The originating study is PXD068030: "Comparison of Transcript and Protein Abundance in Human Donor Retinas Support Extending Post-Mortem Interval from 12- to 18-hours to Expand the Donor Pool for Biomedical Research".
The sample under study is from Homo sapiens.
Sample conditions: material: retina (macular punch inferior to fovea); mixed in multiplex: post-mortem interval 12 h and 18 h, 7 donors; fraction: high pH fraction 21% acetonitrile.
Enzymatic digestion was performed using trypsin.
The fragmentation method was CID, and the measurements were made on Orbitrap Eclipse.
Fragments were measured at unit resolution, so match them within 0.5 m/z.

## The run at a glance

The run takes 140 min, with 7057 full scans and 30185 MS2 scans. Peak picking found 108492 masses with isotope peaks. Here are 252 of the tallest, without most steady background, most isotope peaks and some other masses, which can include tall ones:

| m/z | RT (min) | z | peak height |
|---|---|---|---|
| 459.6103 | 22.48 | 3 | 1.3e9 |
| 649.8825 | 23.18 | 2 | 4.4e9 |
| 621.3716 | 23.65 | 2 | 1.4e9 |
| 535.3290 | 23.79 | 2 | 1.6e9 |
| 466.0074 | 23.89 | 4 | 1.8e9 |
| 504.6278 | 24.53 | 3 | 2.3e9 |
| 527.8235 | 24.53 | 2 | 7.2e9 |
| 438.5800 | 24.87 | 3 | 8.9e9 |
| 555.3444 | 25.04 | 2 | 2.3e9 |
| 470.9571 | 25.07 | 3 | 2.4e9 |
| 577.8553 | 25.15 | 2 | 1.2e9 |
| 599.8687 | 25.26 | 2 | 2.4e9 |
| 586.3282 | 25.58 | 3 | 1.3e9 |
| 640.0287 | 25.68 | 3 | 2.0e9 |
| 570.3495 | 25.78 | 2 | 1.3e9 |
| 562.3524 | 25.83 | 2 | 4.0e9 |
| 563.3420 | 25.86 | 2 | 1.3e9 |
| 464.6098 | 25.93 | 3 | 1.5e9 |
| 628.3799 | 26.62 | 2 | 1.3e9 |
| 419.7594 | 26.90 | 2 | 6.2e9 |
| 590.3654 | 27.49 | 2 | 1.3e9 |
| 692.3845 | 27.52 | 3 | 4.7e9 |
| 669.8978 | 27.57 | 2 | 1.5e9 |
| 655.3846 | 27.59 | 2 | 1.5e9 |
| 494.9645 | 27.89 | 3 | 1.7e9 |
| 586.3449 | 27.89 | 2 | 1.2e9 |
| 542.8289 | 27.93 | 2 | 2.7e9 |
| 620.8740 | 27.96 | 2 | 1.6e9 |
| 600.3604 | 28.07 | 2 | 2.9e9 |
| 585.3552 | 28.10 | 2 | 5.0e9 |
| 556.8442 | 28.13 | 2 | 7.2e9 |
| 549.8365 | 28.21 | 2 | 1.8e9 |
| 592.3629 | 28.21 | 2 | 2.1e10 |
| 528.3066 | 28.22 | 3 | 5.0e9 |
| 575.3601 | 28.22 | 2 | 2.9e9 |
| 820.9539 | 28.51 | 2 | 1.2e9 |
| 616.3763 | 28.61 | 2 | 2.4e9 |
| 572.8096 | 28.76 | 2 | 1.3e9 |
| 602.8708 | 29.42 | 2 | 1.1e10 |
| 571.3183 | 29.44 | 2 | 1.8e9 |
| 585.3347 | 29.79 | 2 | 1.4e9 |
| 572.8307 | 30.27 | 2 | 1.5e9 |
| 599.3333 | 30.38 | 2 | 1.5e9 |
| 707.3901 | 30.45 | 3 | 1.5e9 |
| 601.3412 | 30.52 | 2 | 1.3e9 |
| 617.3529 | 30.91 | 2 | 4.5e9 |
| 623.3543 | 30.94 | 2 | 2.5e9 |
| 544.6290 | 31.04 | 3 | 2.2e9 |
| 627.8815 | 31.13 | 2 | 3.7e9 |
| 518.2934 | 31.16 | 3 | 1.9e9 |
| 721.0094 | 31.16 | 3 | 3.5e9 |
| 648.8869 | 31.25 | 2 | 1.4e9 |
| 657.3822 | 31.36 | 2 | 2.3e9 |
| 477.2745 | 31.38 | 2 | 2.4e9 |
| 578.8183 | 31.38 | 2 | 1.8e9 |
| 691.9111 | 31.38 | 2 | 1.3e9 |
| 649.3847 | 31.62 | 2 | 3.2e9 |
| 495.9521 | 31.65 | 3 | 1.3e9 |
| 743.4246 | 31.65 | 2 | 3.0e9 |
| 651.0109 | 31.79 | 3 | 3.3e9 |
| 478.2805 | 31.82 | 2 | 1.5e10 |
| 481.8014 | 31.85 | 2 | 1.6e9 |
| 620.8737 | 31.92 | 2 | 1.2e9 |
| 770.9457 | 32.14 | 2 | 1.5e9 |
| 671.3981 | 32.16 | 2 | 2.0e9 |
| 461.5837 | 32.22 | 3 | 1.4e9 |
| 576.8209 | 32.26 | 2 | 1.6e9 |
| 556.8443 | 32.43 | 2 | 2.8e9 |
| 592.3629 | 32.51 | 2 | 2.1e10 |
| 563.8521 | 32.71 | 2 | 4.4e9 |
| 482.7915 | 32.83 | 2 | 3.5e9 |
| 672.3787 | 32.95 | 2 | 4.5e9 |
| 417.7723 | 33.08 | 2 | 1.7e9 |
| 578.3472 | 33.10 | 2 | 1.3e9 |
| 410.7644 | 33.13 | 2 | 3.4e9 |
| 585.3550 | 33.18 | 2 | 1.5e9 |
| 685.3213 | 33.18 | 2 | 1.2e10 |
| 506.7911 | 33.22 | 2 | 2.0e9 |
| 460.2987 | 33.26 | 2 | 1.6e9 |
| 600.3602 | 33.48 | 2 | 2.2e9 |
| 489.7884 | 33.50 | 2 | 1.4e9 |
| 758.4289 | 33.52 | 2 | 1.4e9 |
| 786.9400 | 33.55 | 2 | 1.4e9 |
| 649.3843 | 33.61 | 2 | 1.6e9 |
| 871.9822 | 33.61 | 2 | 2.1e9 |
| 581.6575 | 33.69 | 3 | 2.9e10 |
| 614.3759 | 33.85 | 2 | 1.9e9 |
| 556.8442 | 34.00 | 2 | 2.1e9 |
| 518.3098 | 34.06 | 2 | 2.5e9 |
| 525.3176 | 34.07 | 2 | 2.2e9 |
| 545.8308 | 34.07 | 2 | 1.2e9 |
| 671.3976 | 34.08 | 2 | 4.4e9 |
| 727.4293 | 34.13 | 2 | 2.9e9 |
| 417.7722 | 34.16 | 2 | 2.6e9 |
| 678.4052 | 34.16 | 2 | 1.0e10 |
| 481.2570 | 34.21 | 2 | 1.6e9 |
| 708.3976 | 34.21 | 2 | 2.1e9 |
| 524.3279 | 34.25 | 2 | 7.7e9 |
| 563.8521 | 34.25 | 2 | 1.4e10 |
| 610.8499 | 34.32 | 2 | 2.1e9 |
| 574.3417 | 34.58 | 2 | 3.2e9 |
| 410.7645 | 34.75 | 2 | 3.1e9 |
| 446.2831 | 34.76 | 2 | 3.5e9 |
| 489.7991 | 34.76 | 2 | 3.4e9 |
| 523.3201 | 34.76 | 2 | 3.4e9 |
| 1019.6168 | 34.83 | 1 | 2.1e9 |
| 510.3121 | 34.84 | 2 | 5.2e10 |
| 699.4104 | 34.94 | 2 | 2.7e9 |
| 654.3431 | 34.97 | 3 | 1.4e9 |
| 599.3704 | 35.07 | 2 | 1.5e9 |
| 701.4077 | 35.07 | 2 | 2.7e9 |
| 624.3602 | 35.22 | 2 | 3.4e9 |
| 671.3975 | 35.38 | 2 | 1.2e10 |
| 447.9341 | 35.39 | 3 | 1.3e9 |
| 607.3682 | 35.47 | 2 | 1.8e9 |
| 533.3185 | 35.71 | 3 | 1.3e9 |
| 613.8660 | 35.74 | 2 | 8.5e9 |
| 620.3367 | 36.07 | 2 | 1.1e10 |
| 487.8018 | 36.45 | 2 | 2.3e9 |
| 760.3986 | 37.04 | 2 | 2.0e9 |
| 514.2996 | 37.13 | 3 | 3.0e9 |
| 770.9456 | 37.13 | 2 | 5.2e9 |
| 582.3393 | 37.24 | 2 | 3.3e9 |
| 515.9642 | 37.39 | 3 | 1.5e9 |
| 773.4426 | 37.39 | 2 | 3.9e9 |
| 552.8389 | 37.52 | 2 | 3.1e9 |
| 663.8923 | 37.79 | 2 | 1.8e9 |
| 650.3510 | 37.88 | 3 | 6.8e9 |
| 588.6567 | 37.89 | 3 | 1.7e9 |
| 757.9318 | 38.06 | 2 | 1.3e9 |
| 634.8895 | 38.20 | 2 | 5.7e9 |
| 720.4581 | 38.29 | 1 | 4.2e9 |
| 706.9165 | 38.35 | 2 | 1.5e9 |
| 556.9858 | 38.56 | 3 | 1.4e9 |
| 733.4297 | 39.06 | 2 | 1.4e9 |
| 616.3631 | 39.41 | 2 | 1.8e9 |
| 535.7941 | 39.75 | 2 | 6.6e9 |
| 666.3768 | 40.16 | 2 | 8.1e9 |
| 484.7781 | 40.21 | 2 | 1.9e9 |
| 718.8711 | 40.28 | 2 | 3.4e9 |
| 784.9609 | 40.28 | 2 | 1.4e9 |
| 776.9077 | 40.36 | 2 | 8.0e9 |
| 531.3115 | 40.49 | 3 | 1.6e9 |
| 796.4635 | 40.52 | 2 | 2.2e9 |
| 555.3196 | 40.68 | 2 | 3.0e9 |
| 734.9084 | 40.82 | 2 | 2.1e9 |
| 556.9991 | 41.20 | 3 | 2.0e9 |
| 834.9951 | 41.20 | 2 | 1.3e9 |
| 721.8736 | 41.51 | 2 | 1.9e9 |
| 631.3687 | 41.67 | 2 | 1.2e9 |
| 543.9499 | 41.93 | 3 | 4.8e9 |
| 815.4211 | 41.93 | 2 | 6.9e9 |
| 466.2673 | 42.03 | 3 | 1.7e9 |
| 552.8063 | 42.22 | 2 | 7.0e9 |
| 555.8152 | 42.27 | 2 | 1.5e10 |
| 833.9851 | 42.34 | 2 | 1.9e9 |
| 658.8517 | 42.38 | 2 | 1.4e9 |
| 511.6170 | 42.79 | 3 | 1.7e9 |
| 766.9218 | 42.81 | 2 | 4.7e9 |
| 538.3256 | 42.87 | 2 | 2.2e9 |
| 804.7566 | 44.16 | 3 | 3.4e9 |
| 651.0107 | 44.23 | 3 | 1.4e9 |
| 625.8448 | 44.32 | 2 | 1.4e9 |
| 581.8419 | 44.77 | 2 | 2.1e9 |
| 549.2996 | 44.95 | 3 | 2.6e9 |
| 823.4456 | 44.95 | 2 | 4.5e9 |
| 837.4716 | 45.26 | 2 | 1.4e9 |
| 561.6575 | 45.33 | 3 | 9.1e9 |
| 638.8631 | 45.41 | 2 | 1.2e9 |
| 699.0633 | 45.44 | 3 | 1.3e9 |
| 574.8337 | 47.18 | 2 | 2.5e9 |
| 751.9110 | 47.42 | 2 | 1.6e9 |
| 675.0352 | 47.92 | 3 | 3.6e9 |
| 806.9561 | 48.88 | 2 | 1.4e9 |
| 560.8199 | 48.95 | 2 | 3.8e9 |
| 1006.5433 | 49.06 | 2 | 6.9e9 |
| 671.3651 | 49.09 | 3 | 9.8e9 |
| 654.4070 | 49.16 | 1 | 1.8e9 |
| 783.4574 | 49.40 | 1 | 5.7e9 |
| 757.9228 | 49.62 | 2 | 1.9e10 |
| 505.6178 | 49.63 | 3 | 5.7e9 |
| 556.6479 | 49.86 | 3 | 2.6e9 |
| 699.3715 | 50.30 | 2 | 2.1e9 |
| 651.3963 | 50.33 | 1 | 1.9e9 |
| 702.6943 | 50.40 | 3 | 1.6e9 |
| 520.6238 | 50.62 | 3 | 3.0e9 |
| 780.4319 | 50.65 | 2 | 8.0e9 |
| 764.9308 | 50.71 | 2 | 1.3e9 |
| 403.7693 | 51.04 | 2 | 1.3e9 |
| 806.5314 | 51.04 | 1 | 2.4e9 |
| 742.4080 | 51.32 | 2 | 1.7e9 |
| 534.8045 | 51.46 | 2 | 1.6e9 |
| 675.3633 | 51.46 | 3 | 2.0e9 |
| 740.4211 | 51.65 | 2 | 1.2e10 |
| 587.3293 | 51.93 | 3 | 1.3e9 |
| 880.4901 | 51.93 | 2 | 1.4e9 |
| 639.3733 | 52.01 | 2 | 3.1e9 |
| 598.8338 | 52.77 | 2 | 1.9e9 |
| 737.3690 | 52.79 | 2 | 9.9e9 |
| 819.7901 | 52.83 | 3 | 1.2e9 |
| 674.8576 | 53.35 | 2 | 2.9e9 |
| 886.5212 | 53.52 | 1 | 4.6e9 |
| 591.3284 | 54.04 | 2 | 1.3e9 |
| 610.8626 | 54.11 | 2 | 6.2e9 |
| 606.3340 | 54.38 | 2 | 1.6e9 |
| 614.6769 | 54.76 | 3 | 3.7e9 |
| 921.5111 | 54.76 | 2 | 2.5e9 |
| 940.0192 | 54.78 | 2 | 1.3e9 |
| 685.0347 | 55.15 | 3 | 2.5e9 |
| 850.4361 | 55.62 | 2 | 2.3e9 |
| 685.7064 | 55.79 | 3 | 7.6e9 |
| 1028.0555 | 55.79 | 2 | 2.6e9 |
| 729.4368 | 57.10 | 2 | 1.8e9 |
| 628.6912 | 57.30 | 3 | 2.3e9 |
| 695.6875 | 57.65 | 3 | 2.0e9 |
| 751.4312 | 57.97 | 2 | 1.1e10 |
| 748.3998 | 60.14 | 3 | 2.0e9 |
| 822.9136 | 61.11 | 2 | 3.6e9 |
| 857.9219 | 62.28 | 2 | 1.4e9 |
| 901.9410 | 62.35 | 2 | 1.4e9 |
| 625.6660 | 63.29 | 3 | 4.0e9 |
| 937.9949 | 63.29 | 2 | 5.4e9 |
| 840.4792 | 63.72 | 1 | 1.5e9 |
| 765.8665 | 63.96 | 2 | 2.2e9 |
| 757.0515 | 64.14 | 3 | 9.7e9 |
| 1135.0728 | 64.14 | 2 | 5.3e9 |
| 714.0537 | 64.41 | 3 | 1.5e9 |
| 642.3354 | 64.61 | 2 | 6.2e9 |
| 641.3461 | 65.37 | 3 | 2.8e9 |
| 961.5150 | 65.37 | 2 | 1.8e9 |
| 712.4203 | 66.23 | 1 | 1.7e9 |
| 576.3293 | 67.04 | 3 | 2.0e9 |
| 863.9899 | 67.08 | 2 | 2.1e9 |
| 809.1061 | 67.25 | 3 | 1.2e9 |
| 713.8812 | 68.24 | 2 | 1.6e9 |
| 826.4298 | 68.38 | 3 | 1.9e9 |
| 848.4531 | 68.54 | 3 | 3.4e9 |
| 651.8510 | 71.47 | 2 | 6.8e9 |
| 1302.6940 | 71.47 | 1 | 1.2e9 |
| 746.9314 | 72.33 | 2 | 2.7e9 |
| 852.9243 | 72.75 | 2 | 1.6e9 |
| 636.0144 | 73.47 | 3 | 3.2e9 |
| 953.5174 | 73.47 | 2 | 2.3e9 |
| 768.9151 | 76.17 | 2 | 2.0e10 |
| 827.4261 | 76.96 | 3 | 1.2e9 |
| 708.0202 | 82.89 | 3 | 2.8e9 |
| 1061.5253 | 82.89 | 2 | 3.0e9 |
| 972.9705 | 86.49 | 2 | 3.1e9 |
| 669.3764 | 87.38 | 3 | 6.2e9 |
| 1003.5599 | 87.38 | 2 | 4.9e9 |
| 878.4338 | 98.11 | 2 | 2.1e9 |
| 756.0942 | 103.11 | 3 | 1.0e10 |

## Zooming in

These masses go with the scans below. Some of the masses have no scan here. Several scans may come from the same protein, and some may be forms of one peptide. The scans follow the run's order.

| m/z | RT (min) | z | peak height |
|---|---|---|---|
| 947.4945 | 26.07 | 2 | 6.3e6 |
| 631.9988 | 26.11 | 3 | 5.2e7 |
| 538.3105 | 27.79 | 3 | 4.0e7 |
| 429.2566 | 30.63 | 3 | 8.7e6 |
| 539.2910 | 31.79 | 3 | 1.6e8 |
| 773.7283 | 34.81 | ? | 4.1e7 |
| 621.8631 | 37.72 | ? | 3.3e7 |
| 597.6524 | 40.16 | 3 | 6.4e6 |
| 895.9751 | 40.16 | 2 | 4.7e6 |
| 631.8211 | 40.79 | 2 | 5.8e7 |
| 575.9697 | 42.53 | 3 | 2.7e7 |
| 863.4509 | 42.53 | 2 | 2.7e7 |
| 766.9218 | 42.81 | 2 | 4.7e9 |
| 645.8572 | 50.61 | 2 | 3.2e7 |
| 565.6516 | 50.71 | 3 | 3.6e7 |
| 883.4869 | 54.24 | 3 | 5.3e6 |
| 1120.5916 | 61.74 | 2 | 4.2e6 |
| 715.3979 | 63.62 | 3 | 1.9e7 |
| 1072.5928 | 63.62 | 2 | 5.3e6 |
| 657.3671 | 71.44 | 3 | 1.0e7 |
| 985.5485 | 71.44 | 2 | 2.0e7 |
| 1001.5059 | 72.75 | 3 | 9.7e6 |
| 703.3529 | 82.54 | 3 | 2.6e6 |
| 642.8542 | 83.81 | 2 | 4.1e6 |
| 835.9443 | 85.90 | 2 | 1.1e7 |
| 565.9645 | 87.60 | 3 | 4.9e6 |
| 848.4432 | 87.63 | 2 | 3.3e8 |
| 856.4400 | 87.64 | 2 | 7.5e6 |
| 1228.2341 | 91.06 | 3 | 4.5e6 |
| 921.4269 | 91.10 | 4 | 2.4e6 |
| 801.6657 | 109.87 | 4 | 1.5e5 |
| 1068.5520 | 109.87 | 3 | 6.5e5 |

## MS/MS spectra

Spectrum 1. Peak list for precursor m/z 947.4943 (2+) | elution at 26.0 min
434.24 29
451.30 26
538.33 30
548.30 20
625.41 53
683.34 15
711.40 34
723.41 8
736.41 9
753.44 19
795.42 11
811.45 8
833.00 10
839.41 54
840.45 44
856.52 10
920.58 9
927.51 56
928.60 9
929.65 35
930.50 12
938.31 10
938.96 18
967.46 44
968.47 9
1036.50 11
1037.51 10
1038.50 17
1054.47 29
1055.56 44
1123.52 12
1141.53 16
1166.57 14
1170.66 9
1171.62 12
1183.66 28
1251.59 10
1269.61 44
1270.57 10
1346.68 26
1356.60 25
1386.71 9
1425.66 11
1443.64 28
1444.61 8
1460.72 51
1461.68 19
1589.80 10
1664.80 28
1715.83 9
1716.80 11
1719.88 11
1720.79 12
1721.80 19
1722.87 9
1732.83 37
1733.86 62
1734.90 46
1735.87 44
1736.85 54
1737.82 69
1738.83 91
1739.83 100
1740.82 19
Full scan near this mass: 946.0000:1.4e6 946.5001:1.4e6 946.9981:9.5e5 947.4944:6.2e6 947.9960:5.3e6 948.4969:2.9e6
Peak labels: y(1) (451.30) | y(2) (538.33) | y(3) (625.41) | y(4) (753.44) | y(5) (840.45) | y(6) (927.51) | y(7) (1055.56) | y(8) (1183.66) | y(9) (1346.68) | y(10) (1460.72) | b(1) (434.24) | b(2) (548.30) | b(3) (711.40) | b(4) (839.41) | b(5) (967.46) | b(6) (1054.47) | b(7) (1141.53) | b(8) (1269.61) | b(9) (1356.60) | b(10) (1443.64) | y(4)-17 (736.41) | y(7)-17 (1038.50) | y(8)-17 (1166.57) | b(6)-18 (1036.50) | b(7)-18 (1123.52) | b(8)-18 (1251.59) | b(10)-18 (1425.66) | a(3) (683.34) | a(4) (811.45) | prec-18(2+) (938.31) | y(6) M+1 (928.60) | b(5) M+1 (968.47) | b(8) M+1 (1270.57) | b(10) M+1 (1444.61) | y(10) M+1 (1461.68)
ID: (tmtpro)-ENYQQSSQSSK(tmtpro) (0.99)
From: BBSome complex member BBS7 (BBS7, Q8IWZ6)

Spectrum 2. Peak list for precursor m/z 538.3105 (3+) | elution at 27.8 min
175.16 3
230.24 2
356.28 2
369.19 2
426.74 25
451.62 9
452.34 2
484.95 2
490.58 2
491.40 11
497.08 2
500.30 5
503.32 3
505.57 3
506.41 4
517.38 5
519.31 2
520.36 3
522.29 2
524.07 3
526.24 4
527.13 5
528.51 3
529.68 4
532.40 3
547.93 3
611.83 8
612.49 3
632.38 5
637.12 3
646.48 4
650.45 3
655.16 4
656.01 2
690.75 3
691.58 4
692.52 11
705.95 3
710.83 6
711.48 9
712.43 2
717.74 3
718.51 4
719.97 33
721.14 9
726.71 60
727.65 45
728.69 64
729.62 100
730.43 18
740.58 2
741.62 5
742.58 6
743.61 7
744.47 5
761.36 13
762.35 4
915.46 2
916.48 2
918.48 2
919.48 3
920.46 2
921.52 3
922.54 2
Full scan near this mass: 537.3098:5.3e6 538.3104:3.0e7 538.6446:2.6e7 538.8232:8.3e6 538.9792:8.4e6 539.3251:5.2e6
Peak labels: y(1) (175.16) | y(4) (519.31) | y(5) (632.38) | y(6) (761.36) | b(2)(2+) (426.74) | b(3)(2+) (491.40) | b(4)(2+) (547.93) | b(5)(2+) (611.83) | b(7)(2+) (719.97) | y(6) M+1 (762.35)
ID: (tmtpro)-K(tmtpro)DELQSER (0.95)
From: Structural maintenance of chromosomes protein 3 (SMC3, Q9UQE7)

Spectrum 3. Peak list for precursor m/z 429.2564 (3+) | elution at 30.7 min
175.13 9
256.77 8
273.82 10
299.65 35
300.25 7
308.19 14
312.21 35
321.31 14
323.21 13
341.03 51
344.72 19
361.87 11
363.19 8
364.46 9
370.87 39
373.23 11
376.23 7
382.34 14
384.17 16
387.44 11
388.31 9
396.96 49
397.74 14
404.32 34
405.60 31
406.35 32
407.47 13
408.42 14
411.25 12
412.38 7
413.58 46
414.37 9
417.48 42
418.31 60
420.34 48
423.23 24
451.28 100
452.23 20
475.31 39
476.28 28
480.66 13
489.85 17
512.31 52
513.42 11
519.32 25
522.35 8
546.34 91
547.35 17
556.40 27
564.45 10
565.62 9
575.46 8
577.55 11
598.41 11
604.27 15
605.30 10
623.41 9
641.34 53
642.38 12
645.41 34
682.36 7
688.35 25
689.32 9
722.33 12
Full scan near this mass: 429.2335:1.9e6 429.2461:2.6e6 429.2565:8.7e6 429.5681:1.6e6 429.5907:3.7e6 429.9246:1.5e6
Peak labels: y(1) (175.13) | y(2) (312.21) | y(4) (512.31) | y(4)(2+) (256.77) | y(5) (641.34) | y(5)(2+) (321.31) | y(6)(2+) (370.87) | y(7)(2+) (406.35) | b(1) (376.23) | b(2) (475.31) | b(3) (546.34) | b(4) (645.41) | b(4)(2+) (323.21) | b(8)(2+) (556.40) | y(4) M+1 (513.42) | b(3) M+1 (547.35) | y(5) M+1 (642.38)
ID: (tmtpro)-AVAVESIHR (0.99)
From: Protein MON2 homolog (MON2, Q7Z3U7)

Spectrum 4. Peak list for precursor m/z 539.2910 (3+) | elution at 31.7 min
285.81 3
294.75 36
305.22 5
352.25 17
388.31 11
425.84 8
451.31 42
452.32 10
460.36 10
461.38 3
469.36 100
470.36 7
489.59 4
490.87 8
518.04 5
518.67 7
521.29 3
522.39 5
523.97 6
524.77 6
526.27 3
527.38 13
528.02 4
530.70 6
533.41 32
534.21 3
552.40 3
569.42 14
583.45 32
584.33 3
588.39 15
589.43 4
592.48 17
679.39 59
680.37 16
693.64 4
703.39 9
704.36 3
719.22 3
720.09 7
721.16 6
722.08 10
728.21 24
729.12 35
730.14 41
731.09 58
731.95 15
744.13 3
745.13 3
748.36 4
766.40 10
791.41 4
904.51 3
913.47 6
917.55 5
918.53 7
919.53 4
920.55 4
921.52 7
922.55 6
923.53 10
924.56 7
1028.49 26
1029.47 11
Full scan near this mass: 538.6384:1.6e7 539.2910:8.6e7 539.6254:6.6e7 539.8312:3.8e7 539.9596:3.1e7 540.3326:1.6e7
Peak labels: y(1) (451.31) | y(2) (588.39) | y(2)(2+) (294.75) | y(3) (703.39) | y(3)(2+) (352.25) | y(4)(2+) (425.84) | y(5)(2+) (469.36) | b(4) (679.39) | b(5) (766.40) | b(6) (913.47) | b(7) (1028.49) | b(8)(2+) (583.45) | y(5)-18(2+) (460.36) | b(5)-18 (748.36) | prec-18(3+) (533.41) | y(1) M+1 (452.32) | y(2) M+1 (589.43) | b(4) M+1 (680.37) | y(3) M+1 (704.36) | b(7) M+1 (1029.47)
ID: (tmtpro)-SATDSFDHK(tmtpro) (0.99)
From: Parvalbumin alpha (PVALB, P20472)

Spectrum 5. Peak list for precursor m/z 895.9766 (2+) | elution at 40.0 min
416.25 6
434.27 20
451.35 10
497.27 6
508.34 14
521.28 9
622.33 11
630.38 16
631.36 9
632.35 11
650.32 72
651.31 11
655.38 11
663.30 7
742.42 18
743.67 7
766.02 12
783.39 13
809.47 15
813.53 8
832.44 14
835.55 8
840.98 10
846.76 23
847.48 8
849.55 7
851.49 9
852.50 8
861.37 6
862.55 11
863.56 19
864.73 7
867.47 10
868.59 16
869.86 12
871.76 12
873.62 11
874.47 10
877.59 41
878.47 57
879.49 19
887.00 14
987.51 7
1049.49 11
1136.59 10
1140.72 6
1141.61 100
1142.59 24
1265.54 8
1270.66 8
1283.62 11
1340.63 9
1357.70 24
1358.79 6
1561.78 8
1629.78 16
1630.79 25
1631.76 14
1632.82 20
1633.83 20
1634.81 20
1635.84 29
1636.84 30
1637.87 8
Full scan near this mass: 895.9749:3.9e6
Peak labels: y(1) (451.35) | y(2) (508.34) | y(3) (655.38) | y(4) (742.42) | y(5) (813.53) | y(7) (987.51) | y(9) (1141.61) | y(10) (1270.66) | y(11) (1357.70) | b(1) (434.27) | b(2) (521.28) | b(3) (650.32) | b(8) (1049.49) | b(9) (1136.59) | b(10) (1283.62) | b(11) (1340.63) | b(3)-18 (632.35) | b(10)-18 (1265.54) | a(3) (622.33) | prec-18(2+) (887.00) | b(3) M+1 (651.31) | y(9) M+1 (1142.59) | y(11) M+1 (1358.79)
ID: (tmtpro)-ESEPGSSASFGK(tmtpro) (0.99)
From: mRNA-capping enzyme (RNGTT, O60942)

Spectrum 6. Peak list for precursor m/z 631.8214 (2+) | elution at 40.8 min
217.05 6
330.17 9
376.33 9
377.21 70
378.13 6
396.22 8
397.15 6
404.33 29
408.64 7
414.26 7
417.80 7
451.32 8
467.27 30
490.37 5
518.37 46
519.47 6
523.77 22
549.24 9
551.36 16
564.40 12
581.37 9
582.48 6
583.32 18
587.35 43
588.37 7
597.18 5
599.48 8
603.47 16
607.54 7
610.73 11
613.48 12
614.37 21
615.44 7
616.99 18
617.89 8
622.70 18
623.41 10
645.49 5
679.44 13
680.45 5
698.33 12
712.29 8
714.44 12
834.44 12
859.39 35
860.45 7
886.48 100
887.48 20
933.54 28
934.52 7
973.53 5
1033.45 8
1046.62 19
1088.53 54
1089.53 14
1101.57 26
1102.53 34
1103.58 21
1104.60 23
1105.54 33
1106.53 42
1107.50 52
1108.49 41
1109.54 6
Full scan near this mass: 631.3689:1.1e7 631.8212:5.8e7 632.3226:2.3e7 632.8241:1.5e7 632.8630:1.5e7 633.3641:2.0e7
Peak labels: y(3) (377.21) | y(5) (549.24) | y(6) (712.29) | y(7) (859.39) | b(1) (404.33) | b(2) (551.36) | b(3) (714.44) | b(5) (886.48) | b(6) (973.53) | b(7) (1088.53) | a(1) (376.33) | prec-18(2+) (622.70) | y(3) M+1 (378.13) | y(7) M+1 (860.45) | b(5) M+1 (887.48) | b(7) M+1 (1089.53)
ID: (tmtpro)-VFYGN(deam)SDR (0.99)
From: Retinoschisin (RS1, O15537)

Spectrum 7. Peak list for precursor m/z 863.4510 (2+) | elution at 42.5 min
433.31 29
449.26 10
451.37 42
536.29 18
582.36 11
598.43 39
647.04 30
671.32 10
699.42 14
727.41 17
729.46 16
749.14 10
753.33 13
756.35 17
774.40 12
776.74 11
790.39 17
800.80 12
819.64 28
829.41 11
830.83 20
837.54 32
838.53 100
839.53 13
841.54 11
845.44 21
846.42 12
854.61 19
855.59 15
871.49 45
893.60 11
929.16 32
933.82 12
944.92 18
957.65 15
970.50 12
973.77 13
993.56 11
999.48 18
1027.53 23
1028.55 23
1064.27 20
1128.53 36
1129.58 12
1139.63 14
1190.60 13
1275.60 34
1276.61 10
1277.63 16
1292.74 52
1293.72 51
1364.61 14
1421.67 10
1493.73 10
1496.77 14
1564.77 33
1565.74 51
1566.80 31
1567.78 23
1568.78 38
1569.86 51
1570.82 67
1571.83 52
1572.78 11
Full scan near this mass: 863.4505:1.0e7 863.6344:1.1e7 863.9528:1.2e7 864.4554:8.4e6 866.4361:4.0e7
Peak labels: y(1) (451.37) | y(2) (598.43) | y(3) (727.41) | y(5) (970.50) | y(6) (1027.53) | y(7) (1190.60) | y(8) (1277.63) | y(9) (1364.61) | b(2) (449.26) | b(3) (536.29) | b(4) (699.42) | b(5) (756.35) | b(6) (871.49) | b(7) (999.48) | b(8) (1128.53) | b(9) (1275.60) | y(1)-18 (433.31) | y(4)-18 (837.54) | y(4)-17 (838.53) | a(4) (671.32) | prec-18(2+) (854.61) | y(4)-17 M+1 (839.53) | b(8) M+1 (1129.58) | b(9) M+1 (1276.61)
ID: (tmtpro)-GSSYGN(deam)QEFK(tmtpro) (0.99)
From: 1-acyl-sn-glycerol-3-phosphate acyltransferase gamma (AGPAT3, Q9NRZ7)

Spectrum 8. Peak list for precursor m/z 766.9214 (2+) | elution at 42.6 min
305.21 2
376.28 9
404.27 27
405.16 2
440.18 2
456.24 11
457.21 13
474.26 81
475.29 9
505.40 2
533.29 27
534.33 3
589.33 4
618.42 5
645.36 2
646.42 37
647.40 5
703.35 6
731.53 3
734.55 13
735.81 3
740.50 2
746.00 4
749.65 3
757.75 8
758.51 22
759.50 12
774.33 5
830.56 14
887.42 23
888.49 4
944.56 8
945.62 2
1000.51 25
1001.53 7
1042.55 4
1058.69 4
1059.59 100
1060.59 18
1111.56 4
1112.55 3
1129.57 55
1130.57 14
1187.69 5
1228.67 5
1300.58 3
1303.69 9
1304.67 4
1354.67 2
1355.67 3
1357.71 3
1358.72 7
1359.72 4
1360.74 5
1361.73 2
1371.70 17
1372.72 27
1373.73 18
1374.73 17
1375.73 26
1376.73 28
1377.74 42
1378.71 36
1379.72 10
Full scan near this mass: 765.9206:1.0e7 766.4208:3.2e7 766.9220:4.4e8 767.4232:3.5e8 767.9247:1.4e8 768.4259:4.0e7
Peak labels: y(4) (474.26) | y(5) (589.33) | y(6) (703.35) | y(7) (774.33) | y(8) (887.42) | y(9) (1000.51) | y(10) (1129.57) | b(1) (404.27) | b(2) (533.29) | b(3) (646.42) | b(4) (759.50) | b(5) (830.56) | b(6) (944.56) | b(7) (1059.59) | b(8) (1187.69) | b(10) (1358.72) | y(4)-18 (456.24) | y(4)-17 (457.21) | y(10)-18 (1111.56) | b(7)-17 (1042.55) | a(1) (376.28) | a(2) (505.40) | a(3) (618.42) | a(4) (731.53) | b(1) M+1 (405.16) | y(4) M+1 (475.29) | b(2) M+1 (534.33) | b(3) M+1 (647.40) | y(8) M+1 (888.49) | b(6) M+1 (945.62) | y(9) M+1 (1001.53) | b(7) M+1 (1060.59) | y(10) M+1 (1130.57) | b(10) M+1 (1359.72)
ID: (tmtpro)-VEIIANDQGNR (0.75); (tmtpro)-VEILANDQGNR (0.25)
From: Heat shock cognate 71 kDa protein (HSPA8, P11142) (or a close relative)

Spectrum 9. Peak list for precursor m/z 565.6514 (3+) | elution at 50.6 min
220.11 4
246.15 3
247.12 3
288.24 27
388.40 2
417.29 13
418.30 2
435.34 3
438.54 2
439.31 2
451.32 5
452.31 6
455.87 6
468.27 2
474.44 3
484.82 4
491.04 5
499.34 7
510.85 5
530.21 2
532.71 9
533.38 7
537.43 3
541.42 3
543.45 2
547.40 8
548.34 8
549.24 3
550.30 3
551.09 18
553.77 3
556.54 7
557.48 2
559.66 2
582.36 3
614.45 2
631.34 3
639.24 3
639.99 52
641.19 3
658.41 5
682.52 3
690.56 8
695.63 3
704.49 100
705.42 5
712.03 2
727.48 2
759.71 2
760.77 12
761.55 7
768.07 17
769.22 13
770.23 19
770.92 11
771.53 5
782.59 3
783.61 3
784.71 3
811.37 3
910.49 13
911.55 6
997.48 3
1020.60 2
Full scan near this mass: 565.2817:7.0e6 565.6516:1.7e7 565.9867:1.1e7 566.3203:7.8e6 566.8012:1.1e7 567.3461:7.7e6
Peak labels: y(2) (288.24) | y(3) (417.29) | y(8) (1020.60) | b(8)(2+) (639.99) | b(9)(2+) (704.49) | b(2)-18 (556.54) | y(4) or b(6)(2+) (532.71) | y(6) or b(10)(2+) (760.77) | y(3) M+1 (418.30) | b(2)-18 M+1 (557.48)
ID: (tmtpro)-RLTPYEVDELR (0.99)
From: Probable ATP-dependent RNA helicase DDX17 (DDX17, Q92841)

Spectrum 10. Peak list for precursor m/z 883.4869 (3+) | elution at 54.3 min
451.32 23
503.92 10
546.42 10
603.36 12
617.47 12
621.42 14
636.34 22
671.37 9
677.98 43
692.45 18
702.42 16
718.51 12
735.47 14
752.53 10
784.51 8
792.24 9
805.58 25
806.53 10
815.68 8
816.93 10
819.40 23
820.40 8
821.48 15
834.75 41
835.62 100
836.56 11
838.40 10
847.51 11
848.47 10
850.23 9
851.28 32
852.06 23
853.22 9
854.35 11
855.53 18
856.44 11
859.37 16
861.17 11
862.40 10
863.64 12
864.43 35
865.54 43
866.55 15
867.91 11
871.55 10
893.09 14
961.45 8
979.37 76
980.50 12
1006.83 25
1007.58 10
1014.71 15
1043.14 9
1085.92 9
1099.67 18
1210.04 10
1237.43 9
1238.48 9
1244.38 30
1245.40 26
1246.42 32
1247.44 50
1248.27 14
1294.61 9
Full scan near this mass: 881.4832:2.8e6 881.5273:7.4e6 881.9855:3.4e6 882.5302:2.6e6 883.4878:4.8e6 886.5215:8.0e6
Peak labels: y(1) (451.32) | y(3) (621.42) | y(4) (692.45) | y(5) (821.48) | y(7)(2+) (677.98) | y(8)(2+) (735.47) | y(9)(2+) (792.24) | y(10)(2+) (835.62) | y(11)(2+) (893.09) | b(3) (636.34) | b(5) (864.43) | b(9) (1294.61) | b(13)(2+) (1014.71) | b(14)(2+) (1043.14) | b(15)(2+) (1099.67) | y(2)-18 (546.42) | b(6)-18 (961.45) | b(6) or b(12)(2+) (979.37)
ID: (tmtpro)-SEDLDN(deam)SIDK(tmtpro)TEAGIK(tmtpro) (0.98)
From: Structural maintenance of chromosomes protein 3 (SMC3, Q9UQE7)

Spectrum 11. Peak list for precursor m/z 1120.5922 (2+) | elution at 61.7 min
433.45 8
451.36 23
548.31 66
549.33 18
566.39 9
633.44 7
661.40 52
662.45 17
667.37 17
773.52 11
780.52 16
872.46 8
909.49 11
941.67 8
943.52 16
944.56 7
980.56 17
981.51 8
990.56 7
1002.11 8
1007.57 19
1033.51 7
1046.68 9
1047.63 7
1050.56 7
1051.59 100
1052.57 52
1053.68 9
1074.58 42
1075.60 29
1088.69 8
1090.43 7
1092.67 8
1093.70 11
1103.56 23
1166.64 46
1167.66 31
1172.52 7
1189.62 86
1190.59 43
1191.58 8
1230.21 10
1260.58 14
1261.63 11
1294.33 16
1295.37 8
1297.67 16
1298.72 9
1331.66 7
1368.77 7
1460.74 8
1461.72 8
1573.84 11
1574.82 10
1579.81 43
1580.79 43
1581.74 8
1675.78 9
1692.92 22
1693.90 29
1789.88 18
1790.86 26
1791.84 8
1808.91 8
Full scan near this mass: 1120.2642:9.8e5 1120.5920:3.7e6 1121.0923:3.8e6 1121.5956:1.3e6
Peak labels: y(1) (451.36) | y(2) (566.39) | y(3) (667.37) | y(4) (780.52) | y(5) (909.49) | y(6) (980.56) | y(7) (1051.59) | y(8) (1166.64) | y(9) (1297.67) | y(10) (1368.77) | y(12) (1579.81) | y(13) (1692.92) | b(2) (548.31) | b(3) (661.40) | b(5) (872.46) | b(6) (943.52) | b(7) (1074.58) | b(8) (1189.62) | b(9) (1260.58) | b(10) (1331.66) | b(11) (1460.74) | b(12) (1573.84) | b(14) (1789.88) | y(7)-18 (1033.51) | y(13)-17 (1675.78) | y(14)-17 (1790.86) | b(8)-17 (1172.52) | a(3) (633.44) | b(1) or y(1)-18 (433.45) | b(3) M+1 (662.45) | b(6) M+1 (944.56) | y(6) M+1 (981.51) | y(7) M+1 (1052.57) | b(7) M+1 (1075.60) | y(8) M+1 (1167.66) | b(8) M+1 (1190.59) | b(9) M+1 (1261.63) | y(9) M+1 (1298.72) | b(11) M+1 (1461.72) | b(12) M+1 (1574.82) | y(12) M+1 (1580.79) | y(14)-17 M+1 (1791.84)
ID: (tmtpro)-QDLPNAMN(deam)AAEITDK(tmtpro) (0.99)
From: ADP-ribosylation factor 1 (ARF1, P84077) (or a close relative)

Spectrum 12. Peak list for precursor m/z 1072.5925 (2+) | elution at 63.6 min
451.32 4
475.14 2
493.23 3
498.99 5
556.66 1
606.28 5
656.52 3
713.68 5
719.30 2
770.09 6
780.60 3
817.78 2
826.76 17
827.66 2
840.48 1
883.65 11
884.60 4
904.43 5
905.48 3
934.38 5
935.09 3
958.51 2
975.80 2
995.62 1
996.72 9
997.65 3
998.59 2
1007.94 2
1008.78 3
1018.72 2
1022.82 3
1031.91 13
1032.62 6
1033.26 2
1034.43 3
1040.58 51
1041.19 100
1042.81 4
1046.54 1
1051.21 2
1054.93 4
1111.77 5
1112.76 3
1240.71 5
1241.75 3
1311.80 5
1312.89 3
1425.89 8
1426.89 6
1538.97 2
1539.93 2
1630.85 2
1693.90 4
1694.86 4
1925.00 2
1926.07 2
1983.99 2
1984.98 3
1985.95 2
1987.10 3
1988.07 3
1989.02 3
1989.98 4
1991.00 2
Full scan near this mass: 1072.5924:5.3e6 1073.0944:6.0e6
Peak labels: y(1) (451.32) | y(2) (883.65) | y(3) (996.72) | y(4) (1111.77) | y(5) (1240.71) | y(6) (1311.80) | y(6)(2+) (656.52) | y(7) (1425.89) | y(7)(2+) (713.68) | y(8) (1538.97) | y(8)(2+) (770.09) | y(9)(2+) (826.76) | b(4) (493.23) | b(5) (606.28) | b(6) (719.30) | b(8) (904.43) | b(12) (1693.90) | b(4)-18 (475.14) | y(2) M+1 (884.60) | b(8) M+1 (905.48) | y(3) M+1 (997.65) | y(4) M+1 (1112.76) | y(5) M+1 (1241.75) | y(6) M+1 (1312.89) | y(7) M+1 (1426.89) | y(8) M+1 (1539.93) | b(12) M+1 (1694.86)
ID: (ac)-SM(ox)TDLLNAEDIK(tmtpro)K(tmtpro) (0.99)
From: Parvalbumin alpha (PVALB, P20472)

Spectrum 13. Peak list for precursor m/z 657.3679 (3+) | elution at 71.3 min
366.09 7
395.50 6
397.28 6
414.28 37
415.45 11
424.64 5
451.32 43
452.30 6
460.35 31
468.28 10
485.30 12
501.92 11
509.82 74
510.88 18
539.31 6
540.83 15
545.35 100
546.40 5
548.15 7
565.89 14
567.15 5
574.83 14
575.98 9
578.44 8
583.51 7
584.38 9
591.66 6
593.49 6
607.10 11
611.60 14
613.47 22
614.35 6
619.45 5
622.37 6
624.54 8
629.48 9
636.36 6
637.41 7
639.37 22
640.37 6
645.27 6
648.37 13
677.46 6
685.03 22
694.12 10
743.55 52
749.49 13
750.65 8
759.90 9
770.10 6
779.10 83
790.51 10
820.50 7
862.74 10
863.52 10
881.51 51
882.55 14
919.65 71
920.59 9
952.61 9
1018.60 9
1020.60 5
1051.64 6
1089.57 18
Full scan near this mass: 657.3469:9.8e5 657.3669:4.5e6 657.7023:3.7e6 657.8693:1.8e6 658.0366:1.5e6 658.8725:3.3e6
Peak labels: y(4) (414.28) | y(5) (485.30) | y(6) (584.38) | y(9) (881.51) | y(10) (952.61) | y(11) (1051.64) | b(6)(2+) (460.35) | b(7) (1018.60) | b(7)(2+) (509.82) | b(8) (1089.57) | b(8)(2+) (545.35) | b(10)(2+) (637.41) | b(11)(2+) (694.12) | b(12)(2+) (743.55) | b(13)(2+) (779.10) | b(16)(2+) (919.65) | y(4)-17 (397.28) | y(5)-17 (468.28) | b(11)-18(2+) (685.03) | a(5) (820.50) | y(4) M+1 (415.45) | y(9) M+1 (882.55)
ID: (tmtpro)-QGQETAVAPSLVAPALN (0.90)
From: Microtubule-associated protein RP/EB family member 1 (MAPRE1, Q15691)

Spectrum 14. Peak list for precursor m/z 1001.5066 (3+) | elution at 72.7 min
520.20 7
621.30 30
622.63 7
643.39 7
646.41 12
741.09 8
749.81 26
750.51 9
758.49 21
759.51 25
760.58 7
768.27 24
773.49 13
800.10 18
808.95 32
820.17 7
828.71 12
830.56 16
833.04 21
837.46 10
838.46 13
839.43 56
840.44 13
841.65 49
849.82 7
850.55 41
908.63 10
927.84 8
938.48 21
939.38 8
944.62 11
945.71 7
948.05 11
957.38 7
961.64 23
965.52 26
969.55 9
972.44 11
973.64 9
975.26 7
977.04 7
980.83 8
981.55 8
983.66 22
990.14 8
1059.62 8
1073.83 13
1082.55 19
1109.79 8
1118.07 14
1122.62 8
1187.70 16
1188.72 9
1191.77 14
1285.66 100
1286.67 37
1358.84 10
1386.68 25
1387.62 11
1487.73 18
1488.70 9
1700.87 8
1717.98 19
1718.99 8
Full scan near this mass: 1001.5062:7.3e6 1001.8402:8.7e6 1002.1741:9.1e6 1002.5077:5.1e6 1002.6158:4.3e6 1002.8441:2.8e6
Peak labels: y(4) (520.20) | y(5) (621.30) | y(6) (768.27) | y(7) (839.43) | y(8) (938.48) | y(11) (1285.66) | y(11)(2+) (643.39) | y(12) (1386.68) | y(13) (1487.73) | y(16)(2+) (908.63) | y(17)(2+) (972.44) | y(20)(2+) (1122.62) | b(3) (646.41) | b(4) (759.51) | b(5) (830.56) | b(6) (944.62) | b(7) (1059.62) | b(8) (1187.70) | b(10) (1358.84) | b(11)(2+) (758.49) | b(12)(2+) (808.95) | b(13) (1717.98) | b(17)(2+) (1082.55) | b(18)(2+) (1118.07) | b(19)(2+) (1191.77) | b(12)-18(2+) (800.10) | b(13)-17 (1700.87) | b(13)-18(2+) (850.55) | b(17)-18(2+) (1073.83) | b(4) M+1 (760.58) | y(7) M+1 (840.44) | y(8) M+1 (939.38) | b(6) M+1 (945.71) | y(11) M+1 (1286.67) | y(12) M+1 (1387.62) | y(13) M+1 (1488.70) | b(13) M+1 (1718.99)
ID: (tmtpro)-VEIIANDQGNR(cit)TTPSYVAFTDTER (0.65); (tmtpro)-VEILANDQGNR(cit)TTPSYVAFTDTER (0.10); (tmtpro)-VEIIANDQGN(deam)RTTPSYVAFTDTER (0.10)
From: Heat shock cognate 71 kDa protein (HSPA8, P11142) (or a close relative)

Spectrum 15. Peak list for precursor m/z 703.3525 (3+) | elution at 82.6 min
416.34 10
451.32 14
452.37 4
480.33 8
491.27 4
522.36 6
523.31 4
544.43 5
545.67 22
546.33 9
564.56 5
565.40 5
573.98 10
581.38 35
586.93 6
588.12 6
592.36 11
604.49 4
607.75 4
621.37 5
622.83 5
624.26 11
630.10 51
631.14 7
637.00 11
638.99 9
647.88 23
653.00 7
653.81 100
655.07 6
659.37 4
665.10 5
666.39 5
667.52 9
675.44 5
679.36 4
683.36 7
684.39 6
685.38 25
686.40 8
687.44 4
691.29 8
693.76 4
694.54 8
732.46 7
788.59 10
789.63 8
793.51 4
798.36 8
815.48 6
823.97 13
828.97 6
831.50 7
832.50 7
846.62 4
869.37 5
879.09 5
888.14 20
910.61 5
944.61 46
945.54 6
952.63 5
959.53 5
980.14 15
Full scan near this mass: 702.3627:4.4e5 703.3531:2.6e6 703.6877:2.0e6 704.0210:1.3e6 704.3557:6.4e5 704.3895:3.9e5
Peak labels: b(4) (732.46) | b(5) (831.50) | b(6) (959.53) | b(8)(2+) (581.38) | b(9)(2+) (638.99) | b(10)(2+) (667.52) | b(12)(2+) (788.59) | b(13)(2+) (823.97) | b(14)(2+) (888.14) | b(15)(2+) (944.61) | b(16)(2+) (980.14) | b(9)-18(2+) (630.10)
ID: (tmtpro)-ENALVQMADGNQAQLAM (0.90)
From: Polypyrimidine tract-binding protein 1 (PTBP1, P26599)

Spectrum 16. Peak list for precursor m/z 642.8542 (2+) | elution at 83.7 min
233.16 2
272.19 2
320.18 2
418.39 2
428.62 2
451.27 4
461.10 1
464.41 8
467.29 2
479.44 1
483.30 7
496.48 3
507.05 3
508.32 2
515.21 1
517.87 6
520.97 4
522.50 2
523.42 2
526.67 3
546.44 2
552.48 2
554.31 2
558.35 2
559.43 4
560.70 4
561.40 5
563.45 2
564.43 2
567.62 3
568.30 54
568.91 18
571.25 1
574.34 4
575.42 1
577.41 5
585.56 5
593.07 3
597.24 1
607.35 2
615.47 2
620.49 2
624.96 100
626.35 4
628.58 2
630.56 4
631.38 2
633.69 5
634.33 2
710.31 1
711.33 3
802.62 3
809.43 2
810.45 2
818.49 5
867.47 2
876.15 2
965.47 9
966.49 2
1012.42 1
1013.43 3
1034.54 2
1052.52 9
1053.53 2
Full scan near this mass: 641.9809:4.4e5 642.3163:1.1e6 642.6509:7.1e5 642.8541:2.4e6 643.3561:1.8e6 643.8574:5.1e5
Peak labels: y(2) (233.16) | y(6) (711.33) | b(3) (574.34) | b(5) (818.49) | b(6) (965.47) | b(7) (1052.52) | b(3) M+1 (575.42) | b(6) M+1 (966.49) | b(7) M+1 (1053.53)
ID: (tmtpro)-IGVDEFSTL (0.85); other (0.15)
From: Parvalbumin alpha (PVALB, P20472)

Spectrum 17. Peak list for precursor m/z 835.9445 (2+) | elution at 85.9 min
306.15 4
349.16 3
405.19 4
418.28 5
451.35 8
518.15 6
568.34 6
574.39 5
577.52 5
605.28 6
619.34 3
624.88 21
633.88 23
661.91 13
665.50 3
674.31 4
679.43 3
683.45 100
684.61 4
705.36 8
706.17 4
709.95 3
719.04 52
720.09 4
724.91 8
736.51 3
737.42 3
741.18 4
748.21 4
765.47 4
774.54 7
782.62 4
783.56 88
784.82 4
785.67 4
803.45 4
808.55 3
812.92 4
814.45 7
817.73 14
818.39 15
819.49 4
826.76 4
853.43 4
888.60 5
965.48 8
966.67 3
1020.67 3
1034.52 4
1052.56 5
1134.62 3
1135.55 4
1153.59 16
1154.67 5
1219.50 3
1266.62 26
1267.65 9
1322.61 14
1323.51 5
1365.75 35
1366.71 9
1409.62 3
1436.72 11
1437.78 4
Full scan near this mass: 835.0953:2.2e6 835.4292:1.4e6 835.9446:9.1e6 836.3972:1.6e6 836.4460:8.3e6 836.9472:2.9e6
Relative to scan 16, this peptide measures about 386.18 Da heavier. Recurring here: scan 16's b(3), b(5), b(6) and b(7). Shifted by that mass: that scan's y(2) to 619.34 (y(6) here).
Peak labels: y(3) (306.15) | y(4) (405.19) | y(5) (518.15) | y(6) (619.34) | y(8) (853.43) | b(1) (418.28) | b(3) (574.39) | b(5) (818.39) | b(6) (965.48) | b(7) (1052.56) | b(8) (1153.59) | b(9) (1266.62) | b(10) (1365.75) | b(11) (1436.72) | b(7)-18 (1034.52) | b(8)-18 (1135.55) | b(5) M+1 (819.49) | b(6) M+1 (966.67) | b(8) M+1 (1154.67) | b(9) M+1 (1267.65) | b(10) M+1 (1366.71) | b(11) M+1 (1437.78)
ID: (tmtpro)-IGVDEFSTLVAES (0.99)
From: Parvalbumin alpha (PVALB, P20472)

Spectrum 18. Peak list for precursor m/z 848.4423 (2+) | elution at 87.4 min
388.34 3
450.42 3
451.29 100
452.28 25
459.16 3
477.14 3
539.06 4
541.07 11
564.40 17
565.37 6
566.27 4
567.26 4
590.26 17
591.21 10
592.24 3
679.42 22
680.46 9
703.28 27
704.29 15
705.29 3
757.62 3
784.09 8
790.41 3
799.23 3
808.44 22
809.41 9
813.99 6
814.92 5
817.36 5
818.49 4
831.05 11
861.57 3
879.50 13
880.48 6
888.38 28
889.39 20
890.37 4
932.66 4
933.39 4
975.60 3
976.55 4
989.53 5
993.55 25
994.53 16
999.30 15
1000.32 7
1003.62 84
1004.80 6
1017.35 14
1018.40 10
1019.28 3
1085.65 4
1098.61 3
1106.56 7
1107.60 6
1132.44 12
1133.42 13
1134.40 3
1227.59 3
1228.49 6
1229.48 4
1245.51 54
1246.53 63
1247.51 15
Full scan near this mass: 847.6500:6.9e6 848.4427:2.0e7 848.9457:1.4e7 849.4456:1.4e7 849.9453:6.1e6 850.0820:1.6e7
Peak labels: y(1) (451.29) | y(2) (564.40) | y(3) (679.42) | y(4) (808.44) | y(5) (879.50) | y(6) (993.55) | y(7) (1106.56) | y(11)(2+) (784.09) | b(4) (477.14) | b(5) (590.26) | b(6) (703.28) | b(7) (817.36) | b(8) (888.38) | b(9) (1017.35) | b(10) (1132.44) | b(11) (1245.51) | y(4)-18 (790.41) | y(5)-18 (861.57) | y(6)-18 (975.60) | y(6)-17 (976.55) | b(4)-18 (459.16) | b(11)-18 (1227.59) | b(11)-17 (1228.49) | y(1) M+1 (452.28) | y(2) M+1 (565.37) | y(3) M+1 (680.46) | b(6) M+1 (704.29) | y(4) M+1 (809.41) | y(5) M+1 (880.48) | b(8) M+1 (889.39) | y(6) M+1 (994.53) | b(9) M+1 (1018.40) | y(7) M+1 (1107.60) | b(11)-17 M+1 (1229.48)
ID: (ac)-SMTDLLNAEDIK(tmtpro) (0.99)
From: Parvalbumin alpha (PVALB, P20472)

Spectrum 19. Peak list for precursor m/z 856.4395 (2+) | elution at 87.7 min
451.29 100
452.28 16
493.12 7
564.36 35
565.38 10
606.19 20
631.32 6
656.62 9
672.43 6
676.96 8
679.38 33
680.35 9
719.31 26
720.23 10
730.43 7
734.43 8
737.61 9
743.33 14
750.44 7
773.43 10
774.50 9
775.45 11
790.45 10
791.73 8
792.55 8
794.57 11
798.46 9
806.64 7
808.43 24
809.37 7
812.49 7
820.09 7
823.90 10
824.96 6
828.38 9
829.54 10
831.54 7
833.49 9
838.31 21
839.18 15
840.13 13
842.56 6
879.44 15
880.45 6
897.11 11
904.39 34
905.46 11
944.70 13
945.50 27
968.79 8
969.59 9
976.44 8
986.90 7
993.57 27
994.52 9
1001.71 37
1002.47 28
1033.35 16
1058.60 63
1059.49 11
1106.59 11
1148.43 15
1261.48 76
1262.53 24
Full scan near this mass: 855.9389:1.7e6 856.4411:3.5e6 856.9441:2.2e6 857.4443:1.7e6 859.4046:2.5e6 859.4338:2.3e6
Against scan 18, this peptide measures about 15.99 Da heavier. Recurring here: scan 18's y(1), y(2), y(3), y(4), y(5), y(6) and y(7). Shifted by that mass: scan 18's b(4) to 493.12, b(5) to 606.19, b(6) to 719.31, b(8) to 904.39, b(9) to 1033.35.
Peak labels: y(1) (451.29) | y(2) (564.36) | y(3) (679.38) | y(4) (808.43) | y(5) (879.44) | y(6) (993.57) | y(7) (1106.59) | b(4) (493.12) | b(5) (606.19) | b(6) (719.31) | b(8) (904.39) | b(9) (1033.35) | b(10) (1148.43) | b(11) (1261.48) | y(4)-18 (790.45) | y(6)-17 (976.44) | y(1) M+1 (452.28) | y(2) M+1 (565.38) | y(3) M+1 (680.35) | b(6) M+1 (720.23) | y(4) M+1 (809.37) | y(5) M+1 (880.45) | b(8) M+1 (905.46) | y(6) M+1 (994.52) | b(11) M+1 (1262.53)
ID: (ac)-SM(ox)TDLLNAEDIK(tmtpro) (0.99)
From: Parvalbumin alpha (PVALB, P20472)

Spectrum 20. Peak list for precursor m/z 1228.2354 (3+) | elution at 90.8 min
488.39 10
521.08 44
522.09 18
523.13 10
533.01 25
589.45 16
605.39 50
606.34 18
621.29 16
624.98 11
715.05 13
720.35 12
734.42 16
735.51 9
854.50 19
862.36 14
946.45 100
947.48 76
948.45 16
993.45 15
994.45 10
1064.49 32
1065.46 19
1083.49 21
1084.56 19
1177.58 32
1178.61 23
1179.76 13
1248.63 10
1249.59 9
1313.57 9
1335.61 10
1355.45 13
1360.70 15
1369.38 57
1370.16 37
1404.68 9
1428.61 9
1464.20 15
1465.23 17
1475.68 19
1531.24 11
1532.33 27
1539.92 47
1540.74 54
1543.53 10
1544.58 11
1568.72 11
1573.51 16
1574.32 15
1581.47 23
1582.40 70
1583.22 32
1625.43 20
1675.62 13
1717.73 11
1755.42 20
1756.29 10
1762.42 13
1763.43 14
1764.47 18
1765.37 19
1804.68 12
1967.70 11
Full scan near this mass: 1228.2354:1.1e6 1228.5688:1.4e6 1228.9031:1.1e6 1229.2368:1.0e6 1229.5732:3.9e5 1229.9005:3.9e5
Peak labels: y(5) (605.39) | y(6) (720.35) | y(8) (946.45) | y(9) (1083.49) | y(11) (1313.57) | y(12) (1428.61) | y(12)(2+) (715.05) | y(13) (1543.53) | b(3) (621.29) | b(7) (993.45) | b(8) (1064.49) | b(9) (1177.58) | b(9)(2+) (589.45) | b(10) (1248.63) | b(10)(2+) (624.98) | b(11) (1335.61) | b(22)(2+) (1369.38) | b(25)(2+) (1539.92) | b(6)-18 (862.36) | b(12)-18 (1404.68) | y(5) M+1 (606.34) | y(8) M+1 (947.48) | b(7) M+1 (994.45) | b(9) M+1 (1178.61) | b(10) M+1 (1249.59) | y(13) M+1 (1544.58)
ID: (tmtpro)-SNDGTTLAIASSYMYEMDDTEHPEDGIFIR (0.90)
From: Mitotic checkpoint protein BUB3 (BUB3, O43684)

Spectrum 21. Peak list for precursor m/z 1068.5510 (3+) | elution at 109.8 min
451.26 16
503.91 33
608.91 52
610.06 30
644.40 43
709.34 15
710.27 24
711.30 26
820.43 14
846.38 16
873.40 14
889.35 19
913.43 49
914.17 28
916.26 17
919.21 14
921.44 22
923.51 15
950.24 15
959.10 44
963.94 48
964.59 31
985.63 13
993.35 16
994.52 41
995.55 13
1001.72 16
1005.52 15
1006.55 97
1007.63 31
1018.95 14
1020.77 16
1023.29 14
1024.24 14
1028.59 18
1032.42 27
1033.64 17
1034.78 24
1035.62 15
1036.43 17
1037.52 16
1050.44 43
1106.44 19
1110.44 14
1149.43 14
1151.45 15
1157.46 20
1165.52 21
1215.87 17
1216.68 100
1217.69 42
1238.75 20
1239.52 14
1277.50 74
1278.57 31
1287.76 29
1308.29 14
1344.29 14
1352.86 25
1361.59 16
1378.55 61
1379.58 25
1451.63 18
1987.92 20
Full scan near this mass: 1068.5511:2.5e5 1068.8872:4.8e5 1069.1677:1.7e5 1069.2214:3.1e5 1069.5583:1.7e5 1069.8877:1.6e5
Peak labels: y(1) (451.26) | y(3) (709.34) | y(6) (1006.55) | y(6)(2+) (503.91) | y(8) (1216.68) | y(8)(2+) (608.91) | y(9) (1287.76) | y(9)(2+) (644.40) | y(14)(2+) (913.43) | y(15)(2+) (963.94) | y(16)(2+) (1020.77) | y(18)(2+) (1106.44) | y(22)(2+) (1344.29) | b(7) (846.38) | b(8) (993.35) | b(9) (1050.44) | b(11) (1277.50) | b(12) (1378.55) | b(16)(2+) (923.51) | b(17)(2+) (959.10) | b(18) (1987.92) | b(18)(2+) (994.52) | b(9)-18 (1032.42) | b(12)-17 (1361.59) | b(18)-18(2+) (985.63) | y(6) M+1 (1007.63) | y(8) M+1 (1217.69) | b(11) M+1 (1278.57) | b(12) M+1 (1379.58)
ID: (ac)-M(ox)DVLAEEFGNLTPEQLAAPIPTVEEK(tmtpro) (0.99)
From: DNA-directed RNA polymerase III subunit RPC2 (POLR3B, Q9NW08)

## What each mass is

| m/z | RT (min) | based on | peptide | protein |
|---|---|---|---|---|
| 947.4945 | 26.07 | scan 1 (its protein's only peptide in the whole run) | (tmtpro)-ENYQQSSQSSK(tmtpro) | BBS7 (rests on one peptide) |
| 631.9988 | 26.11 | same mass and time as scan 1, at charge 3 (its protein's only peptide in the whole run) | (tmtpro)-ENYQQSSQSSK(tmtpro) | BBS7 (rests on one peptide) |
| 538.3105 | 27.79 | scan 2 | (tmtpro)-K(tmtpro)DELQSER | SMC3 |
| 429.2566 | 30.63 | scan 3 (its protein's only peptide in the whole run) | (tmtpro)-AVAVESIHR | MON2 (rests on one peptide) |
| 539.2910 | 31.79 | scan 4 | (tmtpro)-SATDSFDHK(tmtpro) | PVALB |
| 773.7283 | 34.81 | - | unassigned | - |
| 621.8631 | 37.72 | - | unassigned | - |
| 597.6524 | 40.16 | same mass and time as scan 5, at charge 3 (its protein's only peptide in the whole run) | (tmtpro)-ESEPGSSASFGK(tmtpro) | RNGTT (rests on one peptide) |
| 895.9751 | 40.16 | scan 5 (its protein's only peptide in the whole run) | (tmtpro)-ESEPGSSASFGK(tmtpro) | RNGTT (rests on one peptide) |
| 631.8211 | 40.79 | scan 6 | (tmtpro)-VFYGN(deam)SDR | RS1 |
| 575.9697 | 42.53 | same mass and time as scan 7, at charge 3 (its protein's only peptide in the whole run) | (tmtpro)-GSSYGN(deam)QEFK(tmtpro) | AGPAT3 (rests on one peptide) |
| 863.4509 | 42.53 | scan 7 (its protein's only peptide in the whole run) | (tmtpro)-GSSYGN(deam)QEFK(tmtpro) | AGPAT3 (rests on one peptide) |
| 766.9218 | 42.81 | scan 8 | (tmtpro)-VEIIANDQGNR (I or L uncertain) | HSPA8 (or a close relative) |
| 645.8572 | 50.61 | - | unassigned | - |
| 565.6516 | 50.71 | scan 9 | (tmtpro)-RLTPYEVDELR | DDX17 |
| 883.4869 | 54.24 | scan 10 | (tmtpro)-SEDLDN(deam)SIDK(tmtpro)TEAGIK(tmtpro) | SMC3 |
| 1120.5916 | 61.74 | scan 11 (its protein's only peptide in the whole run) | (tmtpro)-QDLPNAMN(deam)AAEITDK(tmtpro) | ARF1 (or a close relative) (rests on one peptide) |
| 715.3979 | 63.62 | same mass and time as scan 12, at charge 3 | (ac)-SM(ox)TDLLNAEDIK(tmtpro)K(tmtpro) | PVALB |
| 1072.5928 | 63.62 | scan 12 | (ac)-SM(ox)TDLLNAEDIK(tmtpro)K(tmtpro) | PVALB |
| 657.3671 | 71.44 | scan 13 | (tmtpro)-QGQETAVAPSLVAPALN | MAPRE1 |
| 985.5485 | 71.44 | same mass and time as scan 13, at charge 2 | (tmtpro)-QGQETAVAPSLVAPALN | MAPRE1 |
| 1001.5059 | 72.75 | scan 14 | (tmtpro)-VEIIANDQGNR(cit)TTPSYVAFTDTER (site uncertain) | HSPA8 (or a close relative) |
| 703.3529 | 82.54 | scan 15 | (tmtpro)-ENALVQMADGNQAQLAM | PTBP1 |
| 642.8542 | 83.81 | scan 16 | (tmtpro)-IGVDEFSTL | PVALB |
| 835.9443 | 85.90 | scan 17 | (tmtpro)-IGVDEFSTLVAES | PVALB |
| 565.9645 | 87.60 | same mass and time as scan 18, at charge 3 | (ac)-SMTDLLNAEDIK(tmtpro) | PVALB |
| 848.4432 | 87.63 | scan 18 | (ac)-SMTDLLNAEDIK(tmtpro) | PVALB |
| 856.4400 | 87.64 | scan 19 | (ac)-SM(ox)TDLLNAEDIK(tmtpro) | PVALB |
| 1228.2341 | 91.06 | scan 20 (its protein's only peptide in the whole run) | (tmtpro)-SNDGTTLAIASSYMYEMDDTEHPEDGIFIR | BUB3 (rests on one peptide) |
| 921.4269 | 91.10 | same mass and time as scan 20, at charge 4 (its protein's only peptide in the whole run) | (tmtpro)-SNDGTTLAIASSYMYEMDDTEHPEDGIFIR | BUB3 (rests on one peptide) |
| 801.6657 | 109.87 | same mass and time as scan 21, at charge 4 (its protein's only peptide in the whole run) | (ac)-M(ox)DVLAEEFGNLTPEQLAAPIPTVEEK(tmtpro) | POLR3B (rests on one peptide) |
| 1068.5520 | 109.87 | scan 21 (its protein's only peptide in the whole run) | (ac)-M(ox)DVLAEEFGNLTPEQLAAPIPTVEEK(tmtpro) | POLR3B (rests on one peptide) |

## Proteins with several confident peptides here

- Scans 2 and 10: 2 peptides of Structural maintenance of chromosomes protein 3 (SMC3, Q9UQE7). These scans cover residues 462-469 and 880-895 of its 1217 residues.
- Scans 4, 12, 16, 17, 18 and 19: 5 peptides of Parvalbumin alpha (PVALB, P20472). These scans cover residues 2-14, 20-28 and 98-110 of its 110 residues.
- Scans 8 and 14: 2 peptides of Heat shock cognate 71 kDa protein (HSPA8, P11142). These scans cover residues 26-49 of its 646 residues. Each could also come from a close relative.